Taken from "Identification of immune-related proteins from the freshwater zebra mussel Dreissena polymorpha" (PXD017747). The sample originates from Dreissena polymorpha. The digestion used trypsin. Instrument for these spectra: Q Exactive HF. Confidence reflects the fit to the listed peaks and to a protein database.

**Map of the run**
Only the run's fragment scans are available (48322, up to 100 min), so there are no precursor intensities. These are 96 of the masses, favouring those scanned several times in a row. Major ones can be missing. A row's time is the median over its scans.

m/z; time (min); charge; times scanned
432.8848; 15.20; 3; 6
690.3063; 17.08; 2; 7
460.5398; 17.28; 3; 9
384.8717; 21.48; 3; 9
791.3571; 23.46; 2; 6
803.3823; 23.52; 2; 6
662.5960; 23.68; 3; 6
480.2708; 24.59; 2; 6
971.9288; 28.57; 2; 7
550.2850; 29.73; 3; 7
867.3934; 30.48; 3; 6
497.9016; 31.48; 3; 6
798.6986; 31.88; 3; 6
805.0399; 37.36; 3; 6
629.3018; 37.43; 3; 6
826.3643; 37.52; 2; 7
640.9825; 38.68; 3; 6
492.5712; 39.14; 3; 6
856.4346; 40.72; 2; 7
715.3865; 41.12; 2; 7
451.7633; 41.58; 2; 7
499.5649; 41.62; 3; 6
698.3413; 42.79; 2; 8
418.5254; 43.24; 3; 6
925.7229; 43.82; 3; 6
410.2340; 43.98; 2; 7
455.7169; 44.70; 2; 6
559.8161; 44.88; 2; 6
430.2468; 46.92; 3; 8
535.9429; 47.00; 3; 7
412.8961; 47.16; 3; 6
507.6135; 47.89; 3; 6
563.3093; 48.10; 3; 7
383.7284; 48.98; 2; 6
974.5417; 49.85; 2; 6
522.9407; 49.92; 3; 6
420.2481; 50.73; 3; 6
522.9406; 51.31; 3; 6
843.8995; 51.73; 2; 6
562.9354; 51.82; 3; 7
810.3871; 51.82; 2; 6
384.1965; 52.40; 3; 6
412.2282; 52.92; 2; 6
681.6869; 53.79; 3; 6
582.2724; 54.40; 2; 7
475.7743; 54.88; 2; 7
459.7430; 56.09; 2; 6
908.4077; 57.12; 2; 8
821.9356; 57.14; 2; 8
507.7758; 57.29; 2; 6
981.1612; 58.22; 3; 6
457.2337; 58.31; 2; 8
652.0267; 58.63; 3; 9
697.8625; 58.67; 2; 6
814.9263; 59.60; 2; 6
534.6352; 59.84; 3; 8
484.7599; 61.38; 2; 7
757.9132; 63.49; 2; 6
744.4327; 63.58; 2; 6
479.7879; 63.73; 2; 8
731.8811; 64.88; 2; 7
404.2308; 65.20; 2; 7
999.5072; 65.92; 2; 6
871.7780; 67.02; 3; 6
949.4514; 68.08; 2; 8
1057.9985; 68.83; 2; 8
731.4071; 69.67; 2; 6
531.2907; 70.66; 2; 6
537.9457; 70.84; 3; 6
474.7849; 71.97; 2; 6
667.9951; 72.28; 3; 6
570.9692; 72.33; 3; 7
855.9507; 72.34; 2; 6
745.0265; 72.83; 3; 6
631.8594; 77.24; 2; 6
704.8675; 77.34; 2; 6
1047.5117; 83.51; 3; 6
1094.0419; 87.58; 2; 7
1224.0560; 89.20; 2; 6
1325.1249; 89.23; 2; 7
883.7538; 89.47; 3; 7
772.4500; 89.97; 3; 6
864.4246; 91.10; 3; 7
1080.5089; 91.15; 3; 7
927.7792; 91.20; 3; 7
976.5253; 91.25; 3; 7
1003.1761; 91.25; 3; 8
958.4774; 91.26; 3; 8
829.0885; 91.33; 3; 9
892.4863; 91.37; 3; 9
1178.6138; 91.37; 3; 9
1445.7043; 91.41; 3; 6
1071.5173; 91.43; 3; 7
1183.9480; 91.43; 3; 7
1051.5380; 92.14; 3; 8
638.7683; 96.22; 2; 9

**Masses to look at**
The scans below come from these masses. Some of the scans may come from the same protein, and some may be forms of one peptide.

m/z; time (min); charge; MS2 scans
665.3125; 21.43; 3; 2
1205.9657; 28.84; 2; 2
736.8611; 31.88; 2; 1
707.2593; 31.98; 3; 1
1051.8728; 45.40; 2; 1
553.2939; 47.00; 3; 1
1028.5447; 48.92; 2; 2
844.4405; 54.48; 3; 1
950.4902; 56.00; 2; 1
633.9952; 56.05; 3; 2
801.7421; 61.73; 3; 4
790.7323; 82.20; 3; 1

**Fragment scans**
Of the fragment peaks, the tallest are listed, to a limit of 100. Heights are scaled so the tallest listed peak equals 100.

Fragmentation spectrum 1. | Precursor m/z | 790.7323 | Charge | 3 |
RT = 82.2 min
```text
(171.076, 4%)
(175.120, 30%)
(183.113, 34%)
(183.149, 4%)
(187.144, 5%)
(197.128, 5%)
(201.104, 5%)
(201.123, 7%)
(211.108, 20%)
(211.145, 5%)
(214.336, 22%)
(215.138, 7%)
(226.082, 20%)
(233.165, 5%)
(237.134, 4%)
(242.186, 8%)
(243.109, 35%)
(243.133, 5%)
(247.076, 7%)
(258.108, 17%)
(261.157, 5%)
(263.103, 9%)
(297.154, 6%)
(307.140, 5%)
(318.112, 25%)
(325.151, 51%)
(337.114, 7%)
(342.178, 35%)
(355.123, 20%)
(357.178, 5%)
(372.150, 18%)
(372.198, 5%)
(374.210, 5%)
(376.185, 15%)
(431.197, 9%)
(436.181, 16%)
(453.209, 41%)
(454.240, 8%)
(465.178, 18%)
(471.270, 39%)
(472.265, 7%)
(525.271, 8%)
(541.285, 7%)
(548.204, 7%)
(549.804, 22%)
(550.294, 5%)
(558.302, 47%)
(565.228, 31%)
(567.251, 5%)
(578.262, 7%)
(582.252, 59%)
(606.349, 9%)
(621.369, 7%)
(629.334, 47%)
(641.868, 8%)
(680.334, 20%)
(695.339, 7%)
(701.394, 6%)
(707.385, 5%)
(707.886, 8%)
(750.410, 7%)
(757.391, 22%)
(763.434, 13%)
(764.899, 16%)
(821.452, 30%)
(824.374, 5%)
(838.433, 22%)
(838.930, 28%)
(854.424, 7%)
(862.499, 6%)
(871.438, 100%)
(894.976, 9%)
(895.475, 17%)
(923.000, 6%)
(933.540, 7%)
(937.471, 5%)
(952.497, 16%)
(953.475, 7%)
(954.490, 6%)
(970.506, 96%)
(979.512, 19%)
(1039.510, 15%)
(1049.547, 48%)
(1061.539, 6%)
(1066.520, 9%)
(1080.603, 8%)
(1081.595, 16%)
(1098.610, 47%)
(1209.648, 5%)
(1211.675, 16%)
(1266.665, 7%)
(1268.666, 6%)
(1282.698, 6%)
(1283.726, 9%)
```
Interpretation: [Gln->pyro-Glu]-QVNQELFDMALKVNQASPAQR
Posterior probability: 0.99
Identified fragments:
175.120,y1
374.210,y3
471.270,y4
558.302,y5
629.334,y6
757.391,y7
871.438,y8
970.506,y9
1098.610,y10
549.804,y10²⁺
1211.675,y11
606.349,y11²⁺
1282.698,y12
641.868,y12²⁺
707.385,y13²⁺
764.899,y14²⁺
838.433,y15²⁺
894.976,y16²⁺
211.108,b2
325.151,b3
453.209,b4
582.252,b5
695.339,b6
454.240,y4-NH3
854.424,y8-NH3
952.497,y9-H2O
953.475,y9-NH3
1080.603,y10-H2O
1081.595,y10-NH3
541.285,y10-NH3²⁺
307.140,b3-H2O
436.181,b4-NH3
565.228,b5-NH3
183.113,a2
297.154,a3
215.138,int. EL-CO
242.186,int. LK
243.109,int. NQ
243.133,int. EL
247.076,int. DM
258.108,int. QE
263.103,int. FD
318.112,int. DMA
342.178,int. VNQ
372.150,int. NQE
376.185,int. LFD
431.197,int. DMAL
465.178,int. FDMA
707.886,y13²⁺ isotope
838.930,y15²⁺ isotope
895.475,y16²⁺ isotope
Probable co-eluting peptide: VSQGEFAVVQEFLK, 2+, precursor 790.92. Ions: y6 763.434, y7 862.499, y8 933.540, y10 1209.648, y11 1266.665

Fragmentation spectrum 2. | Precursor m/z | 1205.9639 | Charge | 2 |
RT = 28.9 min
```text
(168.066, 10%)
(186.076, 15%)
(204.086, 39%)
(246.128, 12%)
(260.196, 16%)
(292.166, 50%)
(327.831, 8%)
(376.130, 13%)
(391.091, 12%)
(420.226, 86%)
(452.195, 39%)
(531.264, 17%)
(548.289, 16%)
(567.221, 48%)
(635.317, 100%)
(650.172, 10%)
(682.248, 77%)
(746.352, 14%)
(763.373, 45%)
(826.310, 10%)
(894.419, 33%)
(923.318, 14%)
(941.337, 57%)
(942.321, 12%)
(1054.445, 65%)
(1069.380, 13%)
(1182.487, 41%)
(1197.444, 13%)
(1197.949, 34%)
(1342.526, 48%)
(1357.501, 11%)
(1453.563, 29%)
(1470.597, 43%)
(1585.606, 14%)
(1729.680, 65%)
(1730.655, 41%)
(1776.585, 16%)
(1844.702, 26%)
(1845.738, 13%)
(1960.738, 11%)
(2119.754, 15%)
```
Interpretation: YKC[Carbamidomethyl]DDGSDQC[Carbamidomethyl]QC[Carbamidomethyl]MQSQC[Carbamidomethyl]IK
Posterior probability: 0.99
Identified fragments:
260.196,y2
420.226,y3
548.289,y4
635.317,y5
763.373,y6
894.419,y7
1054.445,y8
1182.487,y9
1342.526,y10
1470.597,y11
1585.606,y12
1729.680,y14
1844.702,y15
2119.754,y17
292.166,b2
452.195,b3
567.221,b4
682.248,b5
826.310,b7
941.337,b8
1069.380,b9
1357.501,b11
1776.585,b14
531.264,y4-NH3
746.352,y6-NH3
1453.563,y11-NH3
923.318,b8-H2O
1197.444,parent-NH3²⁺
376.130,int. SQC[Carbamidomethyl]
391.091,int. C[Carbamidomethyl]DD
1197.949,parent-NH3²⁺ isotope

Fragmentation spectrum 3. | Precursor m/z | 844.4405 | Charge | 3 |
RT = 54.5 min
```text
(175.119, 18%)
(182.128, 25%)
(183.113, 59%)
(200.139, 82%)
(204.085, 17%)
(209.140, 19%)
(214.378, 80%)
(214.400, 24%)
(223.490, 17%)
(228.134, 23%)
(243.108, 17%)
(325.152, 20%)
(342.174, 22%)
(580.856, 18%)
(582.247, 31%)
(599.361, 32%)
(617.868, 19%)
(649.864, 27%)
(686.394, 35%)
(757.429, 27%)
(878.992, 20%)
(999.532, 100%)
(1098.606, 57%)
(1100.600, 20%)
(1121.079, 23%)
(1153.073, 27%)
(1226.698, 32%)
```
Interpretation: QVNQELFDM[Oxidation]ALKVNQASPAQRK
Posterior probability: 0.90
Identified fragments:
599.361,y5
686.394,y6
757.429,y7
999.532,y9
1098.606,y10
1226.698,y11
228.134,b2
342.174,b3
325.152,b3-NH3
582.247,b5-NH3
200.139,a2
243.108,int. NQ

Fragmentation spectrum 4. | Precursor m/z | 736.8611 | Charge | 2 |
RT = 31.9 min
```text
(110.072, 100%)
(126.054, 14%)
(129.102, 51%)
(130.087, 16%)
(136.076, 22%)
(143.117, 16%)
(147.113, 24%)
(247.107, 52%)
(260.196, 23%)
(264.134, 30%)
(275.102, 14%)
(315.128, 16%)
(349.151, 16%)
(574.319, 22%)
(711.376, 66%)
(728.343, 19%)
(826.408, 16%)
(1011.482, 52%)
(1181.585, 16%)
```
Interpretation: QYGIGQN[Deamidated]HGQEIK
Posterior probability: 0.98
Identified fragments:
147.113,y1
260.196,y2
574.319,y5
711.376,y6
826.408,y7
1011.482,y9
1181.585,y11
349.151,b3
129.102,y1-H2O
130.087,y1-NH3
275.102,b2-NH3
264.134,a2
728.343,parent-NH3²⁺
315.128,int. GQE
110.072,imm(H)
136.076,imm(Y)

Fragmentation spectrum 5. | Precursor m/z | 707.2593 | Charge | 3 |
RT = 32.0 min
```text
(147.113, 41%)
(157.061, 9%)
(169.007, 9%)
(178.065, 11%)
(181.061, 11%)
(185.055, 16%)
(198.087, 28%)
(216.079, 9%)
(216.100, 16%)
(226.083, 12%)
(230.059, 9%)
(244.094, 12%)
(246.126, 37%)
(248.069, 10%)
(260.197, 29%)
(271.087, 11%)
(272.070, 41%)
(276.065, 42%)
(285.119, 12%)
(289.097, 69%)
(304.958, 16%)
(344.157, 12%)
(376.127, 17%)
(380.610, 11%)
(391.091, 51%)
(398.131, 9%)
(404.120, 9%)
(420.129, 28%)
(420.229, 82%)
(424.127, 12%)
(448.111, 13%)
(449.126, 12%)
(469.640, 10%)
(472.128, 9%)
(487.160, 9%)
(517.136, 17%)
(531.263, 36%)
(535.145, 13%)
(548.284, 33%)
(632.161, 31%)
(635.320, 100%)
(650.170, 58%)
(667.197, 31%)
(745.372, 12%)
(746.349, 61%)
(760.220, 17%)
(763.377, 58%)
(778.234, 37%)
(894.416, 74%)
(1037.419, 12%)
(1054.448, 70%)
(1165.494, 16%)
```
Compared with scan 2, this peptide measures about 291.16 Da lighter. The peaks in common include scan 2's y2, y3, y4, y5, y6, y7 and y8. Moved by the same mass: scan 2's b4 to 276.065 (b2 here), b5 to 391.091 (b3 here), b7 to 535.145 (b5 here), b8 to 650.170 (b6 here), b9 to 778.234 (b7 here).
Interpretation: C[Carbamidomethyl]DDGSDQC[Carbamidomethyl]QC[Carbamidomethyl]MQSQC[Carbamidomethyl]IK
Posterior probability: 0.99
Identified fragments:
147.113,y1
260.197,y2
420.229,y3
548.284,y4
635.320,y5
763.377,y6
894.416,y7
1054.448,y8
276.065,b2
391.091,b3
448.111,b4
535.145,b5
650.170,b6
778.234,b7
531.263,y4-NH3
745.372,y6-H2O
746.349,y6-NH3
1037.419,y8-NH3
517.136,b5-H2O
632.161,b6-H2O
760.220,b7-H2O
248.069,a2
198.087,int. QS-H2O
216.100,int. QS
244.094,int. DQ
289.097,int. QC[Carbamidomethyl]
344.157,int. QSQ
376.127,int. SQC[Carbamidomethyl]
404.120,int. DQC[Carbamidomethyl]
449.126,int. C[Carbamidomethyl]QC[Carbamidomethyl]

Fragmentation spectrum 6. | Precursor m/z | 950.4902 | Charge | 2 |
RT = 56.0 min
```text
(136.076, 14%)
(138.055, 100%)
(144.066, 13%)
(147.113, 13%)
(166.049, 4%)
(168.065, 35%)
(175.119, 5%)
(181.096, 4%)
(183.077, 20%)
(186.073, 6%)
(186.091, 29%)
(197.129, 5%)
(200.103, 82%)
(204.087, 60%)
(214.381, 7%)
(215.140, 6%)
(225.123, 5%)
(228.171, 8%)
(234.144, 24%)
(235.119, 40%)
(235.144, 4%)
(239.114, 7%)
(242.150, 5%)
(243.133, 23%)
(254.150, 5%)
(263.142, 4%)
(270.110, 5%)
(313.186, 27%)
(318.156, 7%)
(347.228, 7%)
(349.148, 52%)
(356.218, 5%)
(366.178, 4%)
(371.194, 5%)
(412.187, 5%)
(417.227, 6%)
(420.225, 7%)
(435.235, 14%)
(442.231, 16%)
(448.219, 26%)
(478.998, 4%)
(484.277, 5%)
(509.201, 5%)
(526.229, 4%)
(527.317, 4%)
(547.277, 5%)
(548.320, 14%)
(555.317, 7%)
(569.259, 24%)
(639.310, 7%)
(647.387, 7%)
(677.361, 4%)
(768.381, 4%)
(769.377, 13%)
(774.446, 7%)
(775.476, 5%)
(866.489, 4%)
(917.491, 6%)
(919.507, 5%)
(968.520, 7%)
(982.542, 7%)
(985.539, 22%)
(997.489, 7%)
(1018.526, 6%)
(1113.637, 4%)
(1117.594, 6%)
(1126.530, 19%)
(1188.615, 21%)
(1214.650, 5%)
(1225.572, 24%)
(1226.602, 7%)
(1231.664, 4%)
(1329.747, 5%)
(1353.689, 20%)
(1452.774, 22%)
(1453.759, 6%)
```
Interpretation: ANYVVKVEVETVGYDSK
Posterior probability: 0.99
Identified fragments:
147.113,y1
234.144,y2
569.259,y5
769.377,y7
997.489,y9
1126.530,y10
1225.572,y11
1353.689,y12
677.361,y12²⁺
1452.774,y13
186.091,b2
349.148,b3
448.219,b4
547.277,b5
774.446,b7
985.539,b9-NH3
1214.650,b11-H2O
420.225,a4
136.076,imm(Y)

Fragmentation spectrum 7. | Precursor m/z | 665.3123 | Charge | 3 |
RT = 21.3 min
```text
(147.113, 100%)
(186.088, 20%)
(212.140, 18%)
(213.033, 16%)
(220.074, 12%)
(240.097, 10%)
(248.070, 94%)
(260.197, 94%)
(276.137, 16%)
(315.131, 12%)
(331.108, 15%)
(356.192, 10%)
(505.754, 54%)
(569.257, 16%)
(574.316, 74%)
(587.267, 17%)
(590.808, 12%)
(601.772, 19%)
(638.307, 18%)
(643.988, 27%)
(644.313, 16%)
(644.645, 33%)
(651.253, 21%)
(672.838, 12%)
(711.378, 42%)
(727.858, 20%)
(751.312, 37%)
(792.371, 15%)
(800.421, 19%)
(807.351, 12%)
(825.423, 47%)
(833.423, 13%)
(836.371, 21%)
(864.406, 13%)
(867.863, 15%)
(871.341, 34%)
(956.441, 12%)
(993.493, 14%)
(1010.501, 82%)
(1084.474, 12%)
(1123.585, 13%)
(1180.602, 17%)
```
Against scan 4, the neutral mass is about 521.21 Da heavier. The peaks in common include that scan's y1, y2, y5 and y6.
Interpretation: SC[Carbamidomethyl]M[Oxidation]KQYGIGQNHGQEIK
Posterior probability: 0.99
Identified fragments:
147.113,y1
260.197,y2
574.316,y5
711.378,y6
356.192,y6²⁺
825.423,y7
1010.501,y9
505.754,y9²⁺
1123.585,y10
1180.602,y11
590.808,y11²⁺
800.421,y14²⁺
248.070,b2
651.253,b5
871.341,b7
867.863,b15²⁺
727.858,y13-NH3²⁺
331.108,b3-CH4SO
220.074,a2
186.088,int. GQ
276.137,int. M[Oxidation]K
315.131,int. GQE

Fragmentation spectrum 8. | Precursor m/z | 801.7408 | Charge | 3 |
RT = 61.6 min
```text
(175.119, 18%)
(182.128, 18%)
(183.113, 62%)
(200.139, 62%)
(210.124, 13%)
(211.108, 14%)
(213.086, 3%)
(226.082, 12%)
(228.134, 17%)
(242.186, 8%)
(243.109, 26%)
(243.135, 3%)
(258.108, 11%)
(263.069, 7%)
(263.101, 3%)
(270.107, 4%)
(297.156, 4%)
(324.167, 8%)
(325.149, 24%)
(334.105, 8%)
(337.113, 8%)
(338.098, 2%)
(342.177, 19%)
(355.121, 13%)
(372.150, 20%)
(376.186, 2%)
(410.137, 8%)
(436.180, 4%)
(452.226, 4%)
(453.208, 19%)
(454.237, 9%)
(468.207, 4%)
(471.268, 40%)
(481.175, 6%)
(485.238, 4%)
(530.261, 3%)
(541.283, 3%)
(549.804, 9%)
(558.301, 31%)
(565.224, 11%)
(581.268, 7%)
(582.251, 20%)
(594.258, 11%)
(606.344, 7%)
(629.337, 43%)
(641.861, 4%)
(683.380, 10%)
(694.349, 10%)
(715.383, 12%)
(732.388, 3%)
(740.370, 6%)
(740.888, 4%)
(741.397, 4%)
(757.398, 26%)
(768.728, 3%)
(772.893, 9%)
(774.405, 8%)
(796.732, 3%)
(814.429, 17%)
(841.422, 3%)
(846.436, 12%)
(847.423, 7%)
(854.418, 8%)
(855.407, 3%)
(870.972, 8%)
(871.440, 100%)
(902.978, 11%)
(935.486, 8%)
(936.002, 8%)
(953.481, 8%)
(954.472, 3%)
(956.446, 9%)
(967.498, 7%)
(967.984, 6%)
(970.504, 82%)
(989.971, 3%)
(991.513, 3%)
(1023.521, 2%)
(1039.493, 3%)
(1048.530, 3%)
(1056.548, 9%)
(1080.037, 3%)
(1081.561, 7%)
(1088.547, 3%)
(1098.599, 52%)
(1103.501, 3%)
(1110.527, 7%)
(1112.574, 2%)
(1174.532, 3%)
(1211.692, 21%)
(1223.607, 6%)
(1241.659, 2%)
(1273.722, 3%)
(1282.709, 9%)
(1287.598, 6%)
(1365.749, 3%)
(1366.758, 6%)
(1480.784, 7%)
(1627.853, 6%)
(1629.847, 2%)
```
Compared with scan 3, this peptide measures about 128.10 Da lighter. Shared peaks include that scan's b2 and b3. Moved by the same mass: that scan's y5 to 471.268 (y4 here), y6 to 558.301 (y5 here), y7 to 629.337 (y6 here), y9 to 871.440 (y8 here), y10 to 970.504 (y9 here).
Interpretation: QVNQELFDM[Oxidation]ALKVNQASPAQR
Posterior probability: 0.99
Identified fragments:
175.119,y1
471.268,y4
558.301,y5
629.337,y6
757.398,y7
871.440,y8
970.504,y9
1098.599,y10
549.804,y10²⁺
1211.692,y11
606.344,y11²⁺
1282.709,y12
641.861,y12²⁺
715.383,y13²⁺
772.893,y14²⁺
846.436,y15²⁺
902.978,y16²⁺
967.498,y17²⁺
1088.547,y19²⁺
228.134,b2
342.177,b3
454.237,y4-NH3
740.370,y7-NH3
854.418,y8-NH3
953.481,y9-NH3
1081.561,y10-NH3
683.380,y13-CH4SO²⁺
1480.784,y14-CH4SO
1627.853,y15-CH4SO
814.429,y15-CH4SO²⁺
870.972,y16-CH4SO²⁺
1056.548,y19-CH4SO²⁺
1080.037,y19-NH3²⁺
210.124,b2-H2O
211.108,b2-NH3
324.167,b3-H2O
325.149,b3-NH3
452.226,b4-H2O
453.208,b4-NH3
581.268,b5-H2O
582.251,b5-NH3
694.349,b6-H2O
841.422,b7-H2O
956.446,b8-H2O
1174.532,b10-H2O
1287.598,b11-H2O
200.139,a2
242.186,int. LK
243.109,int. NQ
243.135,int. EL
258.108,int. QE
263.069,int. DM[Oxidation]
263.101,int. FD
297.156,int. PAQ
334.105,int. DM[Oxidation]A
372.150,int. NQE
376.186,int. LFD
410.137,int. FDM[Oxidation]
481.175,int. FDM[Oxidation]A
485.238,int. NQEL

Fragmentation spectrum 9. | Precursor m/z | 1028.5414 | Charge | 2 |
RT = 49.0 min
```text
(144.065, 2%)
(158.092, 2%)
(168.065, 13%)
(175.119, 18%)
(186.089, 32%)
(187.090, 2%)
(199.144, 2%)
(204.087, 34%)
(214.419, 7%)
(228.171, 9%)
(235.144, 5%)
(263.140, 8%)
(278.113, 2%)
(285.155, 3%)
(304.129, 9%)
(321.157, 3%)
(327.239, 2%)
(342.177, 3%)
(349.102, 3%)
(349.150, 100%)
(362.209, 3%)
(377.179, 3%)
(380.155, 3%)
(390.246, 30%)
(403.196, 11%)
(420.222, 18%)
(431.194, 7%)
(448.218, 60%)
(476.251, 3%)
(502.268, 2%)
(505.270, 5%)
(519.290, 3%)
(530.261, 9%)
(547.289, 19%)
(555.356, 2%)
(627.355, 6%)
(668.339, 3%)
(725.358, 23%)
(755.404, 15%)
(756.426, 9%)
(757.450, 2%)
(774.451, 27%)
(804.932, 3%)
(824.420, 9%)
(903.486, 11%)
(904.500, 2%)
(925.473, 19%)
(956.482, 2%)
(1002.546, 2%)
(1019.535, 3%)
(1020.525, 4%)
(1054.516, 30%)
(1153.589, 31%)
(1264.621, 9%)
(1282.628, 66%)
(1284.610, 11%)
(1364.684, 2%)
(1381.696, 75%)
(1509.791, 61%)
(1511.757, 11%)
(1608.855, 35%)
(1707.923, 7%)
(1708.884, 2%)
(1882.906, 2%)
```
Relative to scan 6, this peptide measures about 156.10 Da heavier. Recurring here: that scan's b2, b3, b4, b5 and b7. Moved by the same mass: that scan's y2 to 390.246 (y3 here), y5 to 725.358 (y6 here), y7 to 925.473 (y8 here), y9 to 1153.589 (y10 here), y10 to 1282.628 (y11 here).
Interpretation: ANYVVKVEVETVGYDSKR
Posterior probability: 0.99
Identified fragments:
175.119,y1
390.246,y3
505.270,y4
668.339,y5
725.358,y6
824.420,y7
925.473,y8
1054.516,y9
1153.589,y10
1282.628,y11
1381.696,y12
1509.791,y13
755.404,y13²⁺
1608.855,y14
804.932,y14²⁺
1707.923,y15
186.089,b2
349.150,b3
448.218,b4
547.289,b5
774.451,b7
903.486,b8
1264.621,y11-H2O
431.194,b4-NH3
530.261,b5-NH3
158.092,a2
321.157,a3
420.222,a4
519.290,a5
1019.535,parent-H2O²⁺
199.144,int. VV
228.171,int. VK
235.144,int. YV-CO
263.140,int. YV
278.113,int. NY
327.239,int. VVK
362.209,int. YVV
377.179,int. NYV
476.251,int. NYVV

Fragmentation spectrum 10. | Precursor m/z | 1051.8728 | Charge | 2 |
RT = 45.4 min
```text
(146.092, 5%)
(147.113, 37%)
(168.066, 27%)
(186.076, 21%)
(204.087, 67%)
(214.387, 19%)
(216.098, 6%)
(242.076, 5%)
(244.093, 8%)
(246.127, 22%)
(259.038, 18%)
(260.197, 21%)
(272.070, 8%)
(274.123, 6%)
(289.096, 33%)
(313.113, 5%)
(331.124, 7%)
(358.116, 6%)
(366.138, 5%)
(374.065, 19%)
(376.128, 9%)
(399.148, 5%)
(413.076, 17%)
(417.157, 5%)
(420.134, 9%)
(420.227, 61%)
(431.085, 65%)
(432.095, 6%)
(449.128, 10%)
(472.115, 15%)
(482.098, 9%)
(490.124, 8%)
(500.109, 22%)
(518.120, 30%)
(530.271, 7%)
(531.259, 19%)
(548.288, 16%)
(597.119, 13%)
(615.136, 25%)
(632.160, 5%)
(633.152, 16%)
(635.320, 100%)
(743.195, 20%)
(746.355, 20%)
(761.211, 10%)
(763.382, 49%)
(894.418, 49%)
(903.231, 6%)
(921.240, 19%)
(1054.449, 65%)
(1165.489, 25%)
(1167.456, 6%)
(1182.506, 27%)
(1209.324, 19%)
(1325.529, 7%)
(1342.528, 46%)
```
Compared with scan 5, this peptide measures about 17.03 Da lighter. Recurring here: scan 5's y1, y2, y3, y4, y5, y6, y7 and y8. Moved by the same mass: scan 5's b2 to 259.038, b3 to 374.065, b4 to 431.085, b5 to 518.120, b6 to 633.152.
Interpretation: C[Pyro-carbamidomethyl]DDGSDQC[Carbamidomethyl]QC[Carbamidomethyl]MQSQC[Carbamidomethyl]IK
Posterior probability: 0.75
Identified fragments:
147.113,y1
260.197,y2
420.227,y3
548.288,y4
635.320,y5
763.382,y6
894.418,y7
1054.449,y8
1182.506,y9
1342.528,y10
259.038,b2
374.065,b3
431.085,b4
518.120,b5
633.152,b6
761.211,b7
921.240,b8
1209.324,b10
531.259,y4-NH3
746.355,y6-NH3
1165.489,y9-NH3
413.076,b4-H2O
500.109,b5-H2O
615.136,b6-H2O
743.195,b7-H2O
903.231,b8-H2O
490.124,a5
216.098,int. QS
244.093,int. DQ
246.127,int. C[Carbamidomethyl]I-CO
274.123,int. C[Carbamidomethyl]I
289.096,int. QC[Carbamidomethyl]
313.113,int. SDQ-H2O
331.124,int. SDQ
358.116,int. SQC[Carbamidomethyl]-H2O
376.128,int. SQC[Carbamidomethyl]
417.157,int. QC[Carbamidomethyl]Q
420.134,int. QC[Carbamidomethyl]M
449.128,int. C[Carbamidomethyl]QC[Carbamidomethyl]

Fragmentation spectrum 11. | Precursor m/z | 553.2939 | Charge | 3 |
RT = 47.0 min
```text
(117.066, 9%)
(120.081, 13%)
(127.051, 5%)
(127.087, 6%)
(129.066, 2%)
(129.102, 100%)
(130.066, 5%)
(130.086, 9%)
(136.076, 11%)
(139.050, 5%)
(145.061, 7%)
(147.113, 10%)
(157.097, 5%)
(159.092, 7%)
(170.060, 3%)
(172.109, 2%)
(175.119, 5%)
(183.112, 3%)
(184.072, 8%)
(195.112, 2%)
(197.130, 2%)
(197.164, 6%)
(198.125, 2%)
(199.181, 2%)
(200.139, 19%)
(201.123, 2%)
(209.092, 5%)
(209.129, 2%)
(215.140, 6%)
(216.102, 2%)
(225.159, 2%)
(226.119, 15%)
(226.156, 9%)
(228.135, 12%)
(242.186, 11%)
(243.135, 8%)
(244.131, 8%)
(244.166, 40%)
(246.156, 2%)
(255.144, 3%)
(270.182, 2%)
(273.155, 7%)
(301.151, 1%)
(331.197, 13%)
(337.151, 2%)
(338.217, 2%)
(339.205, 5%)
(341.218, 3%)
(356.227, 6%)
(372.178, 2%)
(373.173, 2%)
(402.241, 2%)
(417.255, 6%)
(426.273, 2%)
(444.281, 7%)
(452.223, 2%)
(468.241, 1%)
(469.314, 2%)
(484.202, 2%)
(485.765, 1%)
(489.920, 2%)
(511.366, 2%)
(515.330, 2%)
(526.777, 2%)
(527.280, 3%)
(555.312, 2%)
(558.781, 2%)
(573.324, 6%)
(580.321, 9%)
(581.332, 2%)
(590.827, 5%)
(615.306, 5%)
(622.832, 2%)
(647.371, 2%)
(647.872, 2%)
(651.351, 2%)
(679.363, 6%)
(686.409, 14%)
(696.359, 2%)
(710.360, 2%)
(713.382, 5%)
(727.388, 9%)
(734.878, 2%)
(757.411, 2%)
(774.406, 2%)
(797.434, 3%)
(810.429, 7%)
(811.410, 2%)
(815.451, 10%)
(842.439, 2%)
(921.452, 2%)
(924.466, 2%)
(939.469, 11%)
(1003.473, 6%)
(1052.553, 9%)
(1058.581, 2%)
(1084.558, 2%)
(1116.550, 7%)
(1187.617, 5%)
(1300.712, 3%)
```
Interpretation: GSGVLKIEM[Oxidation]FYNRK
Posterior probability: 0.99
Identified fragments:
147.113,y1
417.255,y3
209.129,y3²⁺
580.321,y4
727.388,y5
1003.473,y7
1116.550,y8
558.781,y8²⁺
622.832,y9²⁺
679.363,y10²⁺
757.411,y12²⁺
145.061,b2
301.151,b4
129.102,y1-H2O
130.086,y1-NH3
710.360,y5-NH3
810.429,y6-CH4SO
939.469,y7-CH4SO
1052.553,y8-CH4SO
526.777,y8-CH4SO²⁺
590.827,y9-CH4SO²⁺
647.371,y10-CH4SO²⁺
127.051,b2-H2O
184.072,b3-H2O
117.066,a2
273.155,a4
226.119,int. SGV-H2O
244.131,int. SGV
270.182,int. GVL
120.081,imm(F)
136.076,imm(Y)
647.872,y10-CH4SO²⁺ isotope

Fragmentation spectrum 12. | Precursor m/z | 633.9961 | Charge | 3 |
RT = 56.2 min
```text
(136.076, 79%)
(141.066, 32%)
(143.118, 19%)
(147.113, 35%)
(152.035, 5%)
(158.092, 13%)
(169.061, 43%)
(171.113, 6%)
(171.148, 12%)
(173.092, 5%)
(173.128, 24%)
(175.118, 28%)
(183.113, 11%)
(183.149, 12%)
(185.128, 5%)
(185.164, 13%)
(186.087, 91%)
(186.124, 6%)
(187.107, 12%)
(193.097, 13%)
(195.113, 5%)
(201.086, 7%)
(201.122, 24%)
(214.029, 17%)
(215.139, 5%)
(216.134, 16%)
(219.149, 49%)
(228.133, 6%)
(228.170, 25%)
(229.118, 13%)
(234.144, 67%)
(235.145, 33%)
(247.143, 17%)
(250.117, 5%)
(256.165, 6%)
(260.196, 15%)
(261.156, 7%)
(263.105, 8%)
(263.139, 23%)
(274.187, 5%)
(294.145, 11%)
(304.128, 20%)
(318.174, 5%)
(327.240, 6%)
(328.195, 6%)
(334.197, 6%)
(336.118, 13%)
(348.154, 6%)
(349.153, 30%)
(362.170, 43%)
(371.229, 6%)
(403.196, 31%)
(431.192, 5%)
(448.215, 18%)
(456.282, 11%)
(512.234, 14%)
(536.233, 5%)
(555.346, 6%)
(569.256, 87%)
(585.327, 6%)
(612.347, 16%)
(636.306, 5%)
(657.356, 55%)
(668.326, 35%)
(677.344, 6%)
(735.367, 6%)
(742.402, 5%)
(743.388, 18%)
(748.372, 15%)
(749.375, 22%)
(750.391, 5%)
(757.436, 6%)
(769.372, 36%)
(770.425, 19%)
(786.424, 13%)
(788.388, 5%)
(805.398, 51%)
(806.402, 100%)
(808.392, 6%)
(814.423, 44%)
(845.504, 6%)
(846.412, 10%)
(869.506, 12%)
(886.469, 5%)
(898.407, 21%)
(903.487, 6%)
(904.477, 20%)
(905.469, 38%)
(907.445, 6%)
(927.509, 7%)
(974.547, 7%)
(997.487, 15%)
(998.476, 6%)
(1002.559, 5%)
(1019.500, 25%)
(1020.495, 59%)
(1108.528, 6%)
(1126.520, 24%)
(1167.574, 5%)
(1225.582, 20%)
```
The same neutral mass as scan 6, in a different charge state and at about the same time. Shared peaks include that scan's b4, y1, y2, y5, y7, y9, y10 and y11.
Interpretation: ANYVVKVEVETVGYDSK
Posterior probability: 0.99
Identified fragments:
147.113,y1
234.144,y2
512.234,y4
569.256,y5
668.326,y6
769.372,y7
898.407,y8
997.487,y9
1126.520,y10
1225.582,y11
677.344,y12²⁺
186.087,b2
349.153,b3
448.215,b4
903.487,b8
1002.559,b9
216.134,y2-H2O
1108.528,y10-H2O
169.061,b2-NH3
431.192,b4-NH3
757.436,b7-NH3
886.469,b8-NH3
657.356,b12-H2O²⁺
158.092,a2
327.240,int. VVK
336.118,int. GYD
456.282,int. VKVE
136.076,imm(Y)

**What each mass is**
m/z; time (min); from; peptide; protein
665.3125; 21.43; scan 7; SC[Carbamidomethyl]M[Oxidation]KQYGIGQNHGQEIK; Alpha-macroglobulin receptor-binding domain-containing protein (A0A9D4DN83)
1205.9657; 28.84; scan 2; YKC[Carbamidomethyl]DDGSDQC[Carbamidomethyl]QC[Carbamidomethyl]MQSQC[Carbamidomethyl]IK; Alpha-macroglobulin receptor-binding domain-containing protein (A0A9D4DN83)
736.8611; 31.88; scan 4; QYGIGQN[Deamidated]HGQEIK; Alpha-macroglobulin receptor-binding domain-containing protein (A0A9D4DN83)
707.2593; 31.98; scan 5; C[Carbamidomethyl]DDGSDQC[Carbamidomethyl]QC[Carbamidomethyl]MQSQC[Carbamidomethyl]IK; Alpha-macroglobulin receptor-binding domain-containing protein (A0A9D4DN83)
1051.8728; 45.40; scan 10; C[Pyro-carbamidomethyl]DDGSDQC[Carbamidomethyl]QC[Carbamidomethyl]MQSQC[Carbamidomethyl]IK (uncertain); Alpha-macroglobulin receptor-binding domain-containing protein (A0A9D4DN83), if the peptide is right
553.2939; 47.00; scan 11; GSGVLKIEM[Oxidation]FYNRK; Alpha-macroglobulin receptor-binding domain-containing protein (A0A9D4DN83)
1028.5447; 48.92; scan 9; ANYVVKVEVETVGYDSKR; Alpha-macroglobulin receptor-binding domain-containing protein (A0A9D4DN83)
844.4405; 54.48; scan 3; QVNQELFDM[Oxidation]ALKVNQASPAQRK; Alpha-macroglobulin receptor-binding domain-containing protein (A0A9D4DN83)
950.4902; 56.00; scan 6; ANYVVKVEVETVGYDSK; Alpha-macroglobulin receptor-binding domain-containing protein (A0A9D4DN83)
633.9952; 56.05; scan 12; ANYVVKVEVETVGYDSK; Alpha-macroglobulin receptor-binding domain-containing protein (A0A9D4DN83)
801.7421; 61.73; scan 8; QVNQELFDM[Oxidation]ALKVNQASPAQR; Alpha-macroglobulin receptor-binding domain-containing protein (A0A9D4DN83)
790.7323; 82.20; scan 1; [Gln->pyro-Glu]-QVNQELFDMALKVNQASPAQR; Alpha-macroglobulin receptor-binding domain-containing protein (A0A9D4DN83)

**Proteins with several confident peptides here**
- Scans 1, 2, 3, 4, 5, 6, 7, 8, 9, 11 and 12: 9 peptides of Alpha-macroglobulin receptor-binding domain-containing protein (DPMN_187016, A0A9D4DN83). These scans cover residues 21-34, 209-266 and 286-303 of its 332 residues. Scan 10 may belong here too.